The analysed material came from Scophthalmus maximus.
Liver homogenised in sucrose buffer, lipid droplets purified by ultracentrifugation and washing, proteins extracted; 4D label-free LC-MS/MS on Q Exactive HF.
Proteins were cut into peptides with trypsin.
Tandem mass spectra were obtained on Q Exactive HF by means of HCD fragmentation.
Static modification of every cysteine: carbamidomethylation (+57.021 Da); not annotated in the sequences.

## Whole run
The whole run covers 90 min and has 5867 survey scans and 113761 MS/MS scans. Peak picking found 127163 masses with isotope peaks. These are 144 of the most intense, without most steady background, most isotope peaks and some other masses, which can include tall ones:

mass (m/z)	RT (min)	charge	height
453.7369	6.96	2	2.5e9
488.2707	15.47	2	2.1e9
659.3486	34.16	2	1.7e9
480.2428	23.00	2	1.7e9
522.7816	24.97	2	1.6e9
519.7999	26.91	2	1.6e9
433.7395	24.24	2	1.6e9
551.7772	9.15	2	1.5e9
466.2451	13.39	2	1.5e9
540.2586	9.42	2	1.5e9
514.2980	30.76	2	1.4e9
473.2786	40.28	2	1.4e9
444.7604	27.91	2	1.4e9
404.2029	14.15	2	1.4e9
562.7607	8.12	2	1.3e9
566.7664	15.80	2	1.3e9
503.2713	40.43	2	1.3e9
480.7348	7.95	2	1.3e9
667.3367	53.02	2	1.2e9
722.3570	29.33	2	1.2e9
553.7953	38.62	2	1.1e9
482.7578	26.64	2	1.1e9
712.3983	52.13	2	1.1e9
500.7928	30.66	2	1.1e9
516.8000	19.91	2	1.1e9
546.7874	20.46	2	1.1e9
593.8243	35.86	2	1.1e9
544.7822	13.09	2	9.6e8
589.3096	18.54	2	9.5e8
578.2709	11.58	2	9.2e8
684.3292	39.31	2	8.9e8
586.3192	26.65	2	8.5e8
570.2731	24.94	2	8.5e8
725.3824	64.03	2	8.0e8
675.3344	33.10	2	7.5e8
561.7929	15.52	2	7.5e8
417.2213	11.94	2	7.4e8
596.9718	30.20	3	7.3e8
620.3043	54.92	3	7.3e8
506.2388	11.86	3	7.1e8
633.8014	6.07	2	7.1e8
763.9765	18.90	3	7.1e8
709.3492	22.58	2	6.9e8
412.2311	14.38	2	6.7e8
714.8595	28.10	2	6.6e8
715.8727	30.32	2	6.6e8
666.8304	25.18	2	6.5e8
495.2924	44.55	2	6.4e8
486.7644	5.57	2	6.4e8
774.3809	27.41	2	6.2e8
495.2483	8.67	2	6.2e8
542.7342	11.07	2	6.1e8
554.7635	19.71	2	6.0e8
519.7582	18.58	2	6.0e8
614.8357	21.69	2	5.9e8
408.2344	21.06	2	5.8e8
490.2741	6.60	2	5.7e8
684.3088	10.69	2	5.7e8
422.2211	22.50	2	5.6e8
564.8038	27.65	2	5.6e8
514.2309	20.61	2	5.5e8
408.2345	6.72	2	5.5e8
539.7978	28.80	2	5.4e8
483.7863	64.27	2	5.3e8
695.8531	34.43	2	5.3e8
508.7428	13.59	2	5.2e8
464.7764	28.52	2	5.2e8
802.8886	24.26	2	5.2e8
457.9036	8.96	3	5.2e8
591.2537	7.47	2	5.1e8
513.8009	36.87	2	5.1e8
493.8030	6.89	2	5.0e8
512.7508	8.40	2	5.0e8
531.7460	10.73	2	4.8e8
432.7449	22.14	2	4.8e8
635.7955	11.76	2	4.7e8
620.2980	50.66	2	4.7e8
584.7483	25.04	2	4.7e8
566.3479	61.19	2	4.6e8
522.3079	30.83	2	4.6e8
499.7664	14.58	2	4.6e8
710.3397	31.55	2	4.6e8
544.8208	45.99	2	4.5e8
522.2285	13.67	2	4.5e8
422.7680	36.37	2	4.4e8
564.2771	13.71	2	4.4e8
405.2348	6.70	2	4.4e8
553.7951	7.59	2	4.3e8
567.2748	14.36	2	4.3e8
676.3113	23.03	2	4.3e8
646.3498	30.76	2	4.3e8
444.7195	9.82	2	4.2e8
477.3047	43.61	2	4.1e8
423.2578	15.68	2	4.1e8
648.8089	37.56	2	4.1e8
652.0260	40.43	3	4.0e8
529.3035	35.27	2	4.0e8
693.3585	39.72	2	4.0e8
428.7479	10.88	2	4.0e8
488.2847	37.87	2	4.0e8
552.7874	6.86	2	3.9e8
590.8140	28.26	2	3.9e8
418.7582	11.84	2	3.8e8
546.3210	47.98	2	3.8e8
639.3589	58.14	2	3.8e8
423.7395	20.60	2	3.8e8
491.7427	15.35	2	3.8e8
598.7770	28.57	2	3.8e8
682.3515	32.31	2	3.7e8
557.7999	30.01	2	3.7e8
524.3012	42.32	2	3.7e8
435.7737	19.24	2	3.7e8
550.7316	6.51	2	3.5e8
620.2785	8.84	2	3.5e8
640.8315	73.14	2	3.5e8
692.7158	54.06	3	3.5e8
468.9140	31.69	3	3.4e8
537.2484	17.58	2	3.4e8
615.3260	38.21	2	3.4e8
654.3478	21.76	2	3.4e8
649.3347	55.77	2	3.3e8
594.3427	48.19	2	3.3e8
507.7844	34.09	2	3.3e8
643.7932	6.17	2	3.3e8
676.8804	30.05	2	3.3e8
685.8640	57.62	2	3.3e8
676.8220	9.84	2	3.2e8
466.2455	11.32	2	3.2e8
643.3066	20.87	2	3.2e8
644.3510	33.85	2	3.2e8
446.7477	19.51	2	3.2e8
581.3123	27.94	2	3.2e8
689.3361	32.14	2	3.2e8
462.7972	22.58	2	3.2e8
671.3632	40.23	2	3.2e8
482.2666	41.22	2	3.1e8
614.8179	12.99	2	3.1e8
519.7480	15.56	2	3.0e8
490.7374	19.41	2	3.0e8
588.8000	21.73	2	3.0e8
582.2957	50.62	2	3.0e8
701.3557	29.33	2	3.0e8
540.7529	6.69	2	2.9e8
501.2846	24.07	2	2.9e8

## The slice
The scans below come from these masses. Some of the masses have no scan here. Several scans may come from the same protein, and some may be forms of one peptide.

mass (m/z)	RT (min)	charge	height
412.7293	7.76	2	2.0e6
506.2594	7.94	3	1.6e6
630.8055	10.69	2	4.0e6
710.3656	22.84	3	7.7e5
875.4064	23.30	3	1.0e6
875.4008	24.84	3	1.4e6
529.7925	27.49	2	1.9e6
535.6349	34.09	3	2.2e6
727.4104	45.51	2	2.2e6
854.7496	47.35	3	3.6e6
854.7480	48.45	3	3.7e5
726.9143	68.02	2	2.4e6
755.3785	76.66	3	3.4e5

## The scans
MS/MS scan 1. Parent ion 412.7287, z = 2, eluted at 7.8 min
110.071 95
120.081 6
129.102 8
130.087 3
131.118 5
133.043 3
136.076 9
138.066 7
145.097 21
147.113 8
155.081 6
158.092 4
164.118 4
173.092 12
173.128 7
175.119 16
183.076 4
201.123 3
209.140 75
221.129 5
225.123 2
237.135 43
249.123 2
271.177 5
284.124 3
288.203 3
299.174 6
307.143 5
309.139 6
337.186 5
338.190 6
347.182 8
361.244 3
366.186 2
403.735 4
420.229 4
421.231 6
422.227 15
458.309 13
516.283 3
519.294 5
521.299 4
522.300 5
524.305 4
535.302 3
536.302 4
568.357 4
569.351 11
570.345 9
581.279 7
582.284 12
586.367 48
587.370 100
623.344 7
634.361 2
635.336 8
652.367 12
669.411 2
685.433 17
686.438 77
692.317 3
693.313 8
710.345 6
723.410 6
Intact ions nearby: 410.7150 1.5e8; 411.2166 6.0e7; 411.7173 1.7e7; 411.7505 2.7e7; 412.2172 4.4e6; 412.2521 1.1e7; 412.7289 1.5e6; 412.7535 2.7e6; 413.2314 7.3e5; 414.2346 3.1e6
Peak labels: 147.113 = y1 +K, 361.244 = y3 +TI, 524.305 = y4 +Y, 652.367 = y5 +Q, 723.410 = y6 +A, 173.092 = b2 +TA, 129.102 = y1-H2O, 130.087 = y1-NH3, 634.361 = y5-H2O, 635.336 = y5-NH3, 155.081 = b2-H2O, 284.124 = b3-NH3, 145.097 = a2, 136.076 = imm Y
Sequence: TAQYTIK
Conf.: highly likely
Alternative assignments: none close
Protein: Ig-like domain-containing protein (si:ch211-264f5.6, A0A8D3DKS4)

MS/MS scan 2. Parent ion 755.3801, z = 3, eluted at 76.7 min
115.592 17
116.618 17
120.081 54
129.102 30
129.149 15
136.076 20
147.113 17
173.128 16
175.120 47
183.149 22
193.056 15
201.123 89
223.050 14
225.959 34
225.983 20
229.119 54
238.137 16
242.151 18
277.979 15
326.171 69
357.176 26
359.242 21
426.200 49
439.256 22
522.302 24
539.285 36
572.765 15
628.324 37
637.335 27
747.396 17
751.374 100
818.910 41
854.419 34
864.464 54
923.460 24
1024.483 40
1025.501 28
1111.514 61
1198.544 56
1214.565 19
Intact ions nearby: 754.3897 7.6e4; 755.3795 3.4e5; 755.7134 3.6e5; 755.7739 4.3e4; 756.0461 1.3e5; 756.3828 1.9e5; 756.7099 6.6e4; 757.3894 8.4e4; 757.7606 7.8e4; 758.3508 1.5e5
Peak labels: 175.120 = y1 +R, 359.242 = y3 +AI, 522.302 = y4 +Y, 637.335 = y5 +D, 751.374 = y6 +N, 864.464 = y7 +L, 1024.483 = y8 +C, 1111.514 = y9 +S, 1198.544 = y10 +S, 818.910 = y14++, 854.419 = y15++ +A, 229.119 = b2 +DI, 357.176 = b3 +Q, 628.324 = b6 +SLA, 426.200 = b4-H2O, 539.285 = b5-H2O, 201.123 = a2, 242.151 = internal IQ, 326.171 = internal PLD, 439.256 = internal PLDL, 136.076 = imm Y
Sequence: DIQSLAPLDLSSCLNDYAIR
Conf.: almost certain
Alternative assignments: none close
Protein: Cordon-bleu WH2 repeat protein like 1 (COBLL1, A0A8D3AMC3)

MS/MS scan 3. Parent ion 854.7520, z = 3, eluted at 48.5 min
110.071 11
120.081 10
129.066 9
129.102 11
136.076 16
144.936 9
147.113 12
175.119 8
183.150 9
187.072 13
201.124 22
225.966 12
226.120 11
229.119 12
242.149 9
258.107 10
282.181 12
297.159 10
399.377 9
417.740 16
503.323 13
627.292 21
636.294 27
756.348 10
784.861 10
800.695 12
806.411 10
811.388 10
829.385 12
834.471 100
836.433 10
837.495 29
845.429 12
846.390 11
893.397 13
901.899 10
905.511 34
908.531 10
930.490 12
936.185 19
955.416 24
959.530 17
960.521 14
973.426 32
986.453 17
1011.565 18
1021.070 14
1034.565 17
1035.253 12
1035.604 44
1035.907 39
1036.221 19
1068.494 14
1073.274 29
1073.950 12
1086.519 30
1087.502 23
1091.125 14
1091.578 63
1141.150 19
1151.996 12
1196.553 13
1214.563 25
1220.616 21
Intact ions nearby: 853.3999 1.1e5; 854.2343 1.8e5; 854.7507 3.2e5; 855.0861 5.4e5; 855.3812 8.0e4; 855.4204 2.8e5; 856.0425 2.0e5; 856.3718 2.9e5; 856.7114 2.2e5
Peak labels: 147.113 = y1 +K, 503.323 = y5, 834.471 = y8 +PSF, 417.740 = y8++, 905.511 = y9 +A, 1034.565 = y10 +E, 1091.578 = y11 +G, 1220.616 = y12 +E, 229.119 = b2 +EV, 973.426 = b9, 1086.519 = b10 +L, 1214.563 = b11 +Q, 636.294 = b12++ +G, 829.385 = b16++, 129.102 = y1-H2O, 836.433 = y17-NH3++, 955.416 = b9-H2O, 1068.494 = b10-H2O, 1196.553 = b11-H2O, 627.292 = b12-H2O++, 756.348 = b15-NH3++, 201.124 = a2, 129.066 = internal GA, 187.072 = internal EG, 242.149 = internal LQ, 258.107 = internal GAE, 120.081 = imm F
Sequence: EVDGDRDSVLQGAEGEAPSFSGIVK
Conf.: almost certain
Alternative assignments: none close
Protein: Cordon-bleu WH2 repeat protein like 1 (COBLL1, A0A8D3AMC3)

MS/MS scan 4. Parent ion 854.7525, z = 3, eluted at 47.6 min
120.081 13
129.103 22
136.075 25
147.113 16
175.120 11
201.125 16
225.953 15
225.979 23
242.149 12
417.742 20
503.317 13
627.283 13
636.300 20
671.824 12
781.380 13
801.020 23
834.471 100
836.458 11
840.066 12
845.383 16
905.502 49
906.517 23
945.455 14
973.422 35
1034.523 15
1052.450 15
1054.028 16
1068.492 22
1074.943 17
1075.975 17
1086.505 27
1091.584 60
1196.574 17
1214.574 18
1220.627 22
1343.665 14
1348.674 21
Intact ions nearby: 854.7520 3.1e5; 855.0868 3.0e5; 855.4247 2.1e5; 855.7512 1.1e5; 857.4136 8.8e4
Same precursor as scan 3. The peaks in common include that scan's b12++, y1, y5, y8, y8++, y9, y11 and y12.
Peak labels: 147.113 = y1 +K, 503.317 = y5, 834.471 = y8 +PSF, 417.742 = y8++, 905.502 = y9 +A, 1091.584 = y11 +GE, 1220.627 = y12 +E, 1348.674 = y14 +GA, 973.422 = b9, 1086.505 = b10 +L, 1214.574 = b11 +Q, 636.300 = b12++ +G, 671.824 = b13++ +A, 129.103 = y1-H2O, 1068.492 = b10-H2O, 1196.574 = b11-H2O, 627.283 = b12-H2O++, 201.125 = a2, 242.149 = internal LQ, 120.081 = imm F
Sequence: EVDGDRDSVLQGAEGEAPSFSGIVK
Conf.: highly likely
Alternative assignments: none close
Protein: Cordon-bleu WH2 repeat protein like 1 (COBLL1, A0A8D3AMC3)

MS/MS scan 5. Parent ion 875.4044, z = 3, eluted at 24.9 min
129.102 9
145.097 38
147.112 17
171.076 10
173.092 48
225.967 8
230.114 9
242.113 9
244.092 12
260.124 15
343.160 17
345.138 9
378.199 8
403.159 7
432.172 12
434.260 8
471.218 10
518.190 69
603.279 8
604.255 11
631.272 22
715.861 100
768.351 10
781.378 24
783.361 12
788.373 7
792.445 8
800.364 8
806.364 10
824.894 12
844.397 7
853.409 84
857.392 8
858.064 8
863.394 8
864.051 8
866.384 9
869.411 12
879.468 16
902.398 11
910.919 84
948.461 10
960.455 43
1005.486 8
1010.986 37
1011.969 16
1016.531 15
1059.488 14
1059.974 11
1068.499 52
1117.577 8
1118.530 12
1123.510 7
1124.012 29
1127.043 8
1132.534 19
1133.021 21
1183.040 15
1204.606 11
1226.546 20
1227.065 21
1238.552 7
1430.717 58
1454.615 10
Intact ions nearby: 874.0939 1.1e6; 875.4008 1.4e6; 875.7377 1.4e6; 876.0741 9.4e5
Peak labels: 147.112 = y1 +K, 434.260 = y4 +SSL, 792.445 = y8, 879.468 = y9 +S, 1016.531 = y10 +H, 1117.577 = y11 +T, 1204.606 = y12 +S, 1430.717 = y14 +PE, 715.861 = y14++, 781.378 = y15++ +M, 824.894 = y16++ +S, 853.409 = y17++ +G, 910.919 = y18++ +N[Deamidated], 960.455 = y19++ +V, 1010.986 = y20++ +T, 1068.499 = y21++ +D, 1132.534 = y22++ +Q, 1183.040 = y23++ +T, 1226.546 = y24++ +S, 173.092 = b2 +TA, 260.124 = b3 +S, 604.255 = b6 +TQD, 129.102 = y1-H2O, 844.397 = y17-H2O++, 902.398 = y18-NH3++, 1059.488 = y21-H2O++, 1059.974 = y21-NH3++, 1123.510 = y22-H2O++, 1124.012 = y22-NH3++, 242.113 = b3-H2O, 343.160 = b4-H2O, 471.218 = b5-H2O, 145.097 = a2, 869.411 = precursor-H2O+++, 230.114 = internal TQ, 244.092 = internal QD, 345.138 = internal TQD, 432.172 = internal STQD
Sequence: TASTQDTVN[Deamidated]GSMPESTHSSSLASSLK
Conf.: almost certain
Alternative assignments: none close
Protein: Cordon-bleu WH2 repeat protein like 1 (COBLL1, A0A8D3AMC3)

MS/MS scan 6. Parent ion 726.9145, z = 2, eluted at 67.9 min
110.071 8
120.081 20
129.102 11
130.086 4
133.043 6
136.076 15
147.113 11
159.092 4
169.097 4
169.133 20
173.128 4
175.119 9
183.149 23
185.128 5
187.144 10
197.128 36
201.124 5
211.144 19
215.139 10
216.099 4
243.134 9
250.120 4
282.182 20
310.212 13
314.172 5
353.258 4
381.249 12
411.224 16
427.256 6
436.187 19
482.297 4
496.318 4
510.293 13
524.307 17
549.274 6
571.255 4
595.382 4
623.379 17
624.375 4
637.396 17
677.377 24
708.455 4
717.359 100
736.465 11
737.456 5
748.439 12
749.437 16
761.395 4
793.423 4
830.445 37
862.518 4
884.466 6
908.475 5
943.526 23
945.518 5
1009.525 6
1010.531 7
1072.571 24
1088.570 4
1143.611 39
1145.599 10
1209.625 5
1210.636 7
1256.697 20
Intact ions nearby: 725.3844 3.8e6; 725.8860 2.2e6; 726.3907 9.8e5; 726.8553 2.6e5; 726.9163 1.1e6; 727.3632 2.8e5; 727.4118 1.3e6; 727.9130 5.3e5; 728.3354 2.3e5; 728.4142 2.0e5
Peak labels: 147.113 = y1 +K, 436.187 = y3 +CE, 549.274 = y4 +I, 717.359 = y6 +PA, 830.445 = y7 +L, 943.526 = y8 +L, 1072.571 = y9 +E, 1143.611 = y10 +A, 1256.697 = y11 +L, 677.377 = y12++ +P, 197.128 = b2 +VP, 310.212 = b3 +L, 381.249 = b4 +A, 510.293 = b5 +E, 623.379 = b6 +L, 736.465 = b7 +L, 129.102 = y1-H2O, 130.086 = y1-NH3, 169.133 = a2, 353.258 = a4, 482.297 = a5, 595.382 = a6, 169.097 = internal PA, 183.149 = internal PL-CO, 185.128 = internal LA, 211.144 = internal PL, 215.139 = internal EL-CO, 243.134 = internal EL, 282.182 = internal PLA, 314.172 = internal LAE, 411.224 = internal PLAE, 427.256 = internal LAEL, 524.307 = internal PLAEL, 571.255 = internal PAICE, 637.396 = internal PLAELL, 133.043 = imm C(cam)
Sequence: VPLAELLPAICEK
Conf.: highly likely
Alternative assignments: none close
Protein: Cordon-bleu WH2 repeat protein like 1 (COBLL1, A0A8D3AMC3)

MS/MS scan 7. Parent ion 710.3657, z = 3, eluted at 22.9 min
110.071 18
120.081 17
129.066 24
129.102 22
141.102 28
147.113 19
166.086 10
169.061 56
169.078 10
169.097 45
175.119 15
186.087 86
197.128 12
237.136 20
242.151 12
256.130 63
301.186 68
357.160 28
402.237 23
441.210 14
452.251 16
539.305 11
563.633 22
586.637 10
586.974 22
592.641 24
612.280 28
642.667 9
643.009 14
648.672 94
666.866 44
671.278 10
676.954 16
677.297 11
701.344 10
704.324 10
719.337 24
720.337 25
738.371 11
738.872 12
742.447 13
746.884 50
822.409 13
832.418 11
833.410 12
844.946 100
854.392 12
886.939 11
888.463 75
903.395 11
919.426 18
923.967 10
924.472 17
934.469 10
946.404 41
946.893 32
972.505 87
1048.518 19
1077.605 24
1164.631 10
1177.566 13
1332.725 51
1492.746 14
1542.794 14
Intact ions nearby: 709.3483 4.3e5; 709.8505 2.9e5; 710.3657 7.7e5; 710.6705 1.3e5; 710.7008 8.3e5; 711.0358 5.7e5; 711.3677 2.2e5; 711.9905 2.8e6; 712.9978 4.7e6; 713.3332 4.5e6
Peak labels: 147.113 = y1 +K, 301.186 = y3 +PG, 402.237 = y4 +T, 742.447 = y8, 1077.605 = y11 +PTH, 539.305 = y11++, 1164.631 = y12 +S, 1332.725 = y14 +PA, 666.866 = y14++, 1492.746 = y15 +C, 746.884 = y15++, 844.946 = y17++ +PV, 888.463 = y18++ +S, 923.967 = y19++ +A, 972.505 = y20++ +P, 648.672 = y20+++, 186.087 = b2 +GQ, 441.210 = b5 +PAS, 129.102 = y1-H2O, 242.151 = y5-H2O++, 738.371 = y15-NH3++, 169.061 = b2-NH3, 129.066 = internal AG, 141.102 = internal PA-CO, 169.097 = internal PA, 197.128 = internal PV, 256.130 = internal PAS, 357.160 = internal PVC, 452.251 = internal PASPV, 612.280 = internal PASPVC, 110.071 = imm H, 738.872 = y15-NH3++ isotope, 924.472 = y19++ isotope
Sequence: GQPASPVCPASPTHAGIVTPGK
Conf.: almost certain
Alternative assignments: none close
Protein: Cordon-bleu WH2 repeat protein like 1 (COBLL1, A0A8D3AMC3)

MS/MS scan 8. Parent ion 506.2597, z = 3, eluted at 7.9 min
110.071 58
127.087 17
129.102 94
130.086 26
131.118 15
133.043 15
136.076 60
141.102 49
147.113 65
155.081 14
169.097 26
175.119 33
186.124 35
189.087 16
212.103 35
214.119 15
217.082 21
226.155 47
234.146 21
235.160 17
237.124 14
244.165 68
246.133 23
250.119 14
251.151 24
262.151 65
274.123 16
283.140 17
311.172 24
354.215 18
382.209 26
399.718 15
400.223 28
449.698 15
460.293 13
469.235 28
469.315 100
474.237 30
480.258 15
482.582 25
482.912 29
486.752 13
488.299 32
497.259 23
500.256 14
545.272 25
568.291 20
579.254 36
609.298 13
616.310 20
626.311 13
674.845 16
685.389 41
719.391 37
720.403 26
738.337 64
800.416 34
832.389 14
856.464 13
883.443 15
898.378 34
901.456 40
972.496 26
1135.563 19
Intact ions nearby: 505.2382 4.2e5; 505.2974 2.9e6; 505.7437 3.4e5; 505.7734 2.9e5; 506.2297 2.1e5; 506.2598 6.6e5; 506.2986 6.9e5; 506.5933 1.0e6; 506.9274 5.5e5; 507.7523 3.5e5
Peak labels: 147.113 = y1 +K, 244.165 = y2 +P, 469.315 = y4 +PK, 235.160 = y4++, 685.389 = y6 +SE, 800.416 = y7 +D, 901.456 = y8 +T, 972.496 = y9 +A, 486.752 = y9++, 1135.563 = y10 +Y, 568.291 = y10++, 674.845 = y12++ +NV, 482.582 = y13+++ +P, 169.097 = b2 +AP, 283.140 = b3 +N, 382.209 = b4 +V, 545.272 = b5 +Y, 616.310 = b6 +A, 832.389 = b8 +TD, 129.102 = y1-H2O, 130.086 = y1-NH3, 226.155 = y2-H2O, 141.102 = a2, 354.215 = a4, 500.256 = precursor-H2O+++, 186.124 = internal NV-CO, 189.087 = internal TD-CO, 212.103 = internal PN, 214.119 = internal NV, 217.082 = internal TD, 311.172 = internal PNV, 474.237 = internal PNVY, 136.076 = imm Y, 482.912 = y13+++ isotope
Sequence: APNVYATDSEPKPK
Conf.: almost certain
Alternative assignments: none close
Protein: Cordon-bleu WH2 repeat protein like 1 (COBLL1, A0A8D3AMC3)

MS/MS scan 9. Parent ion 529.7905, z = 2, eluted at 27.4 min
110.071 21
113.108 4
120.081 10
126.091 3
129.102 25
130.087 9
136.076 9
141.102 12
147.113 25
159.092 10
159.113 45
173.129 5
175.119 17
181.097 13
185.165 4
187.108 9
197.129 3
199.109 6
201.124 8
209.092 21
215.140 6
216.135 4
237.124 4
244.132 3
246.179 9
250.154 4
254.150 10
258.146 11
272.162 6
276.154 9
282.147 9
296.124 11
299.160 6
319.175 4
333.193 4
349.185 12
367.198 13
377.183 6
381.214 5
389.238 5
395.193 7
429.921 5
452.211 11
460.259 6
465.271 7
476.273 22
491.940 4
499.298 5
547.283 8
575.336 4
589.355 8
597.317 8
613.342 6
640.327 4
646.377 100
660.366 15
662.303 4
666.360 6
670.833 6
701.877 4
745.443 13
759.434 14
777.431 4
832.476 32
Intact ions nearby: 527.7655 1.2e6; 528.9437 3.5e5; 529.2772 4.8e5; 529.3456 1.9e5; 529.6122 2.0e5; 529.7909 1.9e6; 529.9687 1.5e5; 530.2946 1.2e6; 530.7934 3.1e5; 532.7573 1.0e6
Peak labels: 147.113 = y1 +K, 276.154 = y2 +E, 389.238 = y3 +L, 476.273 = y4 +S, 589.355 = y5 +L, 646.377 = y6 +G, 745.443 = y7 +V, 832.476 = y8 +S, 465.271 = y9++ +P, 129.102 = y1-H2O, 130.087 = y1-NH3, 258.146 = y2-H2O, 209.092 = b2-H2O, 296.124 = b3-H2O, 395.193 = b4-H2O, 452.211 = b5-H2O, 199.109 = a2, 159.113 = internal SV-CO, 173.129 = internal LS-CO, 187.108 = internal SV, 201.124 = internal LS
Sequence: EPSVGLSLEK
Conf.: almost certain
Alternative assignments: none close
Protein: Cordon-bleu WH2 repeat protein like 1 (COBLL1, A0A8D3AMC3)

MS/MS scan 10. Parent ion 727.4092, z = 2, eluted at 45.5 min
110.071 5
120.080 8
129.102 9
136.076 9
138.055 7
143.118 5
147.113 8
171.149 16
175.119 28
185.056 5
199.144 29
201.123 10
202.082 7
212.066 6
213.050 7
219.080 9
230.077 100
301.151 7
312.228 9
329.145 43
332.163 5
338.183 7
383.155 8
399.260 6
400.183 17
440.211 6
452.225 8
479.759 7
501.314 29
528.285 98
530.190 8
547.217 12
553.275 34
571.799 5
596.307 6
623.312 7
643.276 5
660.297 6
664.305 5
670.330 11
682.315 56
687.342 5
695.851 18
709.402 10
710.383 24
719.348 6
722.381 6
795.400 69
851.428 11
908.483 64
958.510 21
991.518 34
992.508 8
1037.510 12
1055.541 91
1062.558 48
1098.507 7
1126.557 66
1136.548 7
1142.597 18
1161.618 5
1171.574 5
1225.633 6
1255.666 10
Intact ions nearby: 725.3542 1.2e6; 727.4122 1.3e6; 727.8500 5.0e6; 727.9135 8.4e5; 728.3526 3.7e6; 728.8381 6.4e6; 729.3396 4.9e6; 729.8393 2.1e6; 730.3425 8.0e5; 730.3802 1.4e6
Peak labels: 175.119 = y1 +R, 958.510 = y8, 479.759 = y8++, 528.285 = y9++ +P, 1142.597 = y10 +S, 571.799 = y10++, 199.144 = b2 +VV, 312.228 = b3 +L, 399.260 = b4 +S, 171.149 = a2, 120.080 = imm F
Sequence: VVLSPPNSPQFIR
Conf.: more likely than not
Alternative assignments: none close
Protein: Ig-like domain-containing protein (si:ch211-264f5.6, A0A8D3DKS4), if the peptide is right

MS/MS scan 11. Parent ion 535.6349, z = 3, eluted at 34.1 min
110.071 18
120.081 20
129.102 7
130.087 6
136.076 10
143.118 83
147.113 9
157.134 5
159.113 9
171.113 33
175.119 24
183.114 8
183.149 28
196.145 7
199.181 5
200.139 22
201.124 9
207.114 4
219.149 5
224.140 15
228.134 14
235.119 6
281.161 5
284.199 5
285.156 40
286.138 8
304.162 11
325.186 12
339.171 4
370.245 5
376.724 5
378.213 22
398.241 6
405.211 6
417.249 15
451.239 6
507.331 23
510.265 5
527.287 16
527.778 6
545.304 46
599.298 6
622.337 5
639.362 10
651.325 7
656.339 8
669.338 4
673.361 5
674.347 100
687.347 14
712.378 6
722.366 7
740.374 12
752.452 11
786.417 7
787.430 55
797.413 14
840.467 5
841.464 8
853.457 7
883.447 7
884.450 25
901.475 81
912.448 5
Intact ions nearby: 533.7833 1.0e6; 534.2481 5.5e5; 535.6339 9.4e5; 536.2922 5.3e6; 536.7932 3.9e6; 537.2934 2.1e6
Peak labels: 147.113 = y1 +K, 639.362 = y5, 752.452 = y6 +L, 376.724 = y6++, 235.119 = b2 +HP, 669.338 = b6, 740.374 = b7 +A, 853.457 = b8 +L, 129.102 = y1-H2O, 130.087 = y1-NH3, 622.337 = y5-NH3, 651.325 = b6-H2O, 722.366 = b7-H2O, 712.378 = a7, 110.071 = imm H, 136.076 = imm Y
Sequence: HPAYLSALLQQHVK
Conf.: highly likely
Alternative assignments: none close
Protein: Large ribosomal subunit protein uL10m (F2P81_022675, A0A6A4S5H8)
Probable second peptide in the scan: GLNLEQLER [z=2] - 171.113 = b2, 175.119 = y1, 285.156 = b3, 304.162 = y2, 398.241 = b4, 417.249 = y3, 545.304 = y4, 674.347 = y5, 787.430 = y6, 901.475 = y7

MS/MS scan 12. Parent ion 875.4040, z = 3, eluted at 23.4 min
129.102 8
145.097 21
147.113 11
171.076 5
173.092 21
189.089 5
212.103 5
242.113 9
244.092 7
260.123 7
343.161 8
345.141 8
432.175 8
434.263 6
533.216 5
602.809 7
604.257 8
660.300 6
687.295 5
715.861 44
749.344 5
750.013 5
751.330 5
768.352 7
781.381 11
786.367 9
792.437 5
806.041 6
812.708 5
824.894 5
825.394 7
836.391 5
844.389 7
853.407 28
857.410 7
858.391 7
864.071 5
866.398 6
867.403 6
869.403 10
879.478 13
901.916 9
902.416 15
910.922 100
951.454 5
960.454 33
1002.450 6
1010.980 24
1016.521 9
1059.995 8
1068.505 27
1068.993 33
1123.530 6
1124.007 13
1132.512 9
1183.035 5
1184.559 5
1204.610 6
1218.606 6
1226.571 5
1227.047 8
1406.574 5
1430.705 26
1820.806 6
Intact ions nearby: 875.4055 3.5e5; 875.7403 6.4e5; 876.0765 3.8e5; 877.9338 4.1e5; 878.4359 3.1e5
The same precursor as scan 5, but 2 min earlier. The peaks in common include scan 5's y17++, y18++, y19++, y20++, y21++, y22++, y23++ and y24++.
Peak labels: 147.113 = y1 +K, 434.263 = y4 +SSL, 792.437 = y8, 879.478 = y9 +S, 1016.521 = y10 +H, 1204.610 = y12 +ST, 602.809 = y12++, 1430.705 = y14 +PE, 715.861 = y14++, 781.381 = y15++ +M, 824.894 = y16++ +S, 853.407 = y17++ +G, 1820.806 = y18 +N[Deamidated], 910.922 = y18++, 960.454 = y19++ +V, 1010.980 = y20++ +T, 1068.505 = y21++ +D, 1132.512 = y22++ +Q, 1183.035 = y23++ +T, 1226.571 = y24++ +S, 173.092 = b2 +TA, 260.123 = b3 +S, 604.257 = b6 +TQD, 129.102 = y1-H2O, 844.389 = y17-H2O++, 901.916 = y18-H2O++, 902.416 = y18-NH3++, 951.454 = y19-H2O++, 1002.450 = y20-NH3++, 1059.995 = y21-NH3++, 1123.530 = y22-H2O++, 1124.007 = y22-NH3++, 242.113 = b3-H2O, 343.161 = b4-H2O, 687.295 = b7-H2O, 786.367 = b8-H2O, 145.097 = a2, 869.403 = precursor-H2O+++, 244.092 = internal QD, 345.141 = internal TQD, 432.175 = internal STQD, 825.394 = y16++ isotope
Sequence: TASTQDTVN[Deamidated]GSMPESTHSSSLASSLK
Conf.: almost certain
Alternative assignments: none close
Protein: Cordon-bleu WH2 repeat protein like 1 (COBLL1, A0A8D3AMC3)

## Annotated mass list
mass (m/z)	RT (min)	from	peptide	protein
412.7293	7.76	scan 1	TAQYTIK	si:ch211-264f5.6
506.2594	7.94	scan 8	APNVYATDSEPKPK	COBLL1
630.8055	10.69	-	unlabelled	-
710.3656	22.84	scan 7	GQPASPVCPASPTHAGIVTPGK	COBLL1
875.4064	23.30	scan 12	TASTQDTVN[Deamidated]GSMPESTHSSSLASSLK	COBLL1
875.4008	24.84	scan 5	TASTQDTVN[Deamidated]GSMPESTHSSSLASSLK	COBLL1
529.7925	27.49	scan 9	EPSVGLSLEK	COBLL1
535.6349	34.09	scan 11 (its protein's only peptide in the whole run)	HPAYLSALLQQHVK	Large ribosomal subunit protein uL10m (A0A6A4S5H8) (rests on one peptide)
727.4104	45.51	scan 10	VVLSPPNSPQFIR (uncertain)	si:ch211-264f5.6, if the peptide is right
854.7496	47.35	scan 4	EVDGDRDSVLQGAEGEAPSFSGIVK	COBLL1
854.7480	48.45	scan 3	EVDGDRDSVLQGAEGEAPSFSGIVK	COBLL1
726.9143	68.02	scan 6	VPLAELLPAICEK	COBLL1
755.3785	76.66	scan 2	DIQSLAPLDLSSCLNDYAIR	COBLL1

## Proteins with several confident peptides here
- Scans 2, 3, 4, 5, 6, 7, 8, 9 and 12: 7 peptides of Cordon-bleu WH2 repeat protein like 1 (COBLL1, A0A8D3AMC3). These scans cover residues 195-207, 220-239, 248-269, 679-692, 778-803, 926-935 and 1004-1028 of its 1035 residues.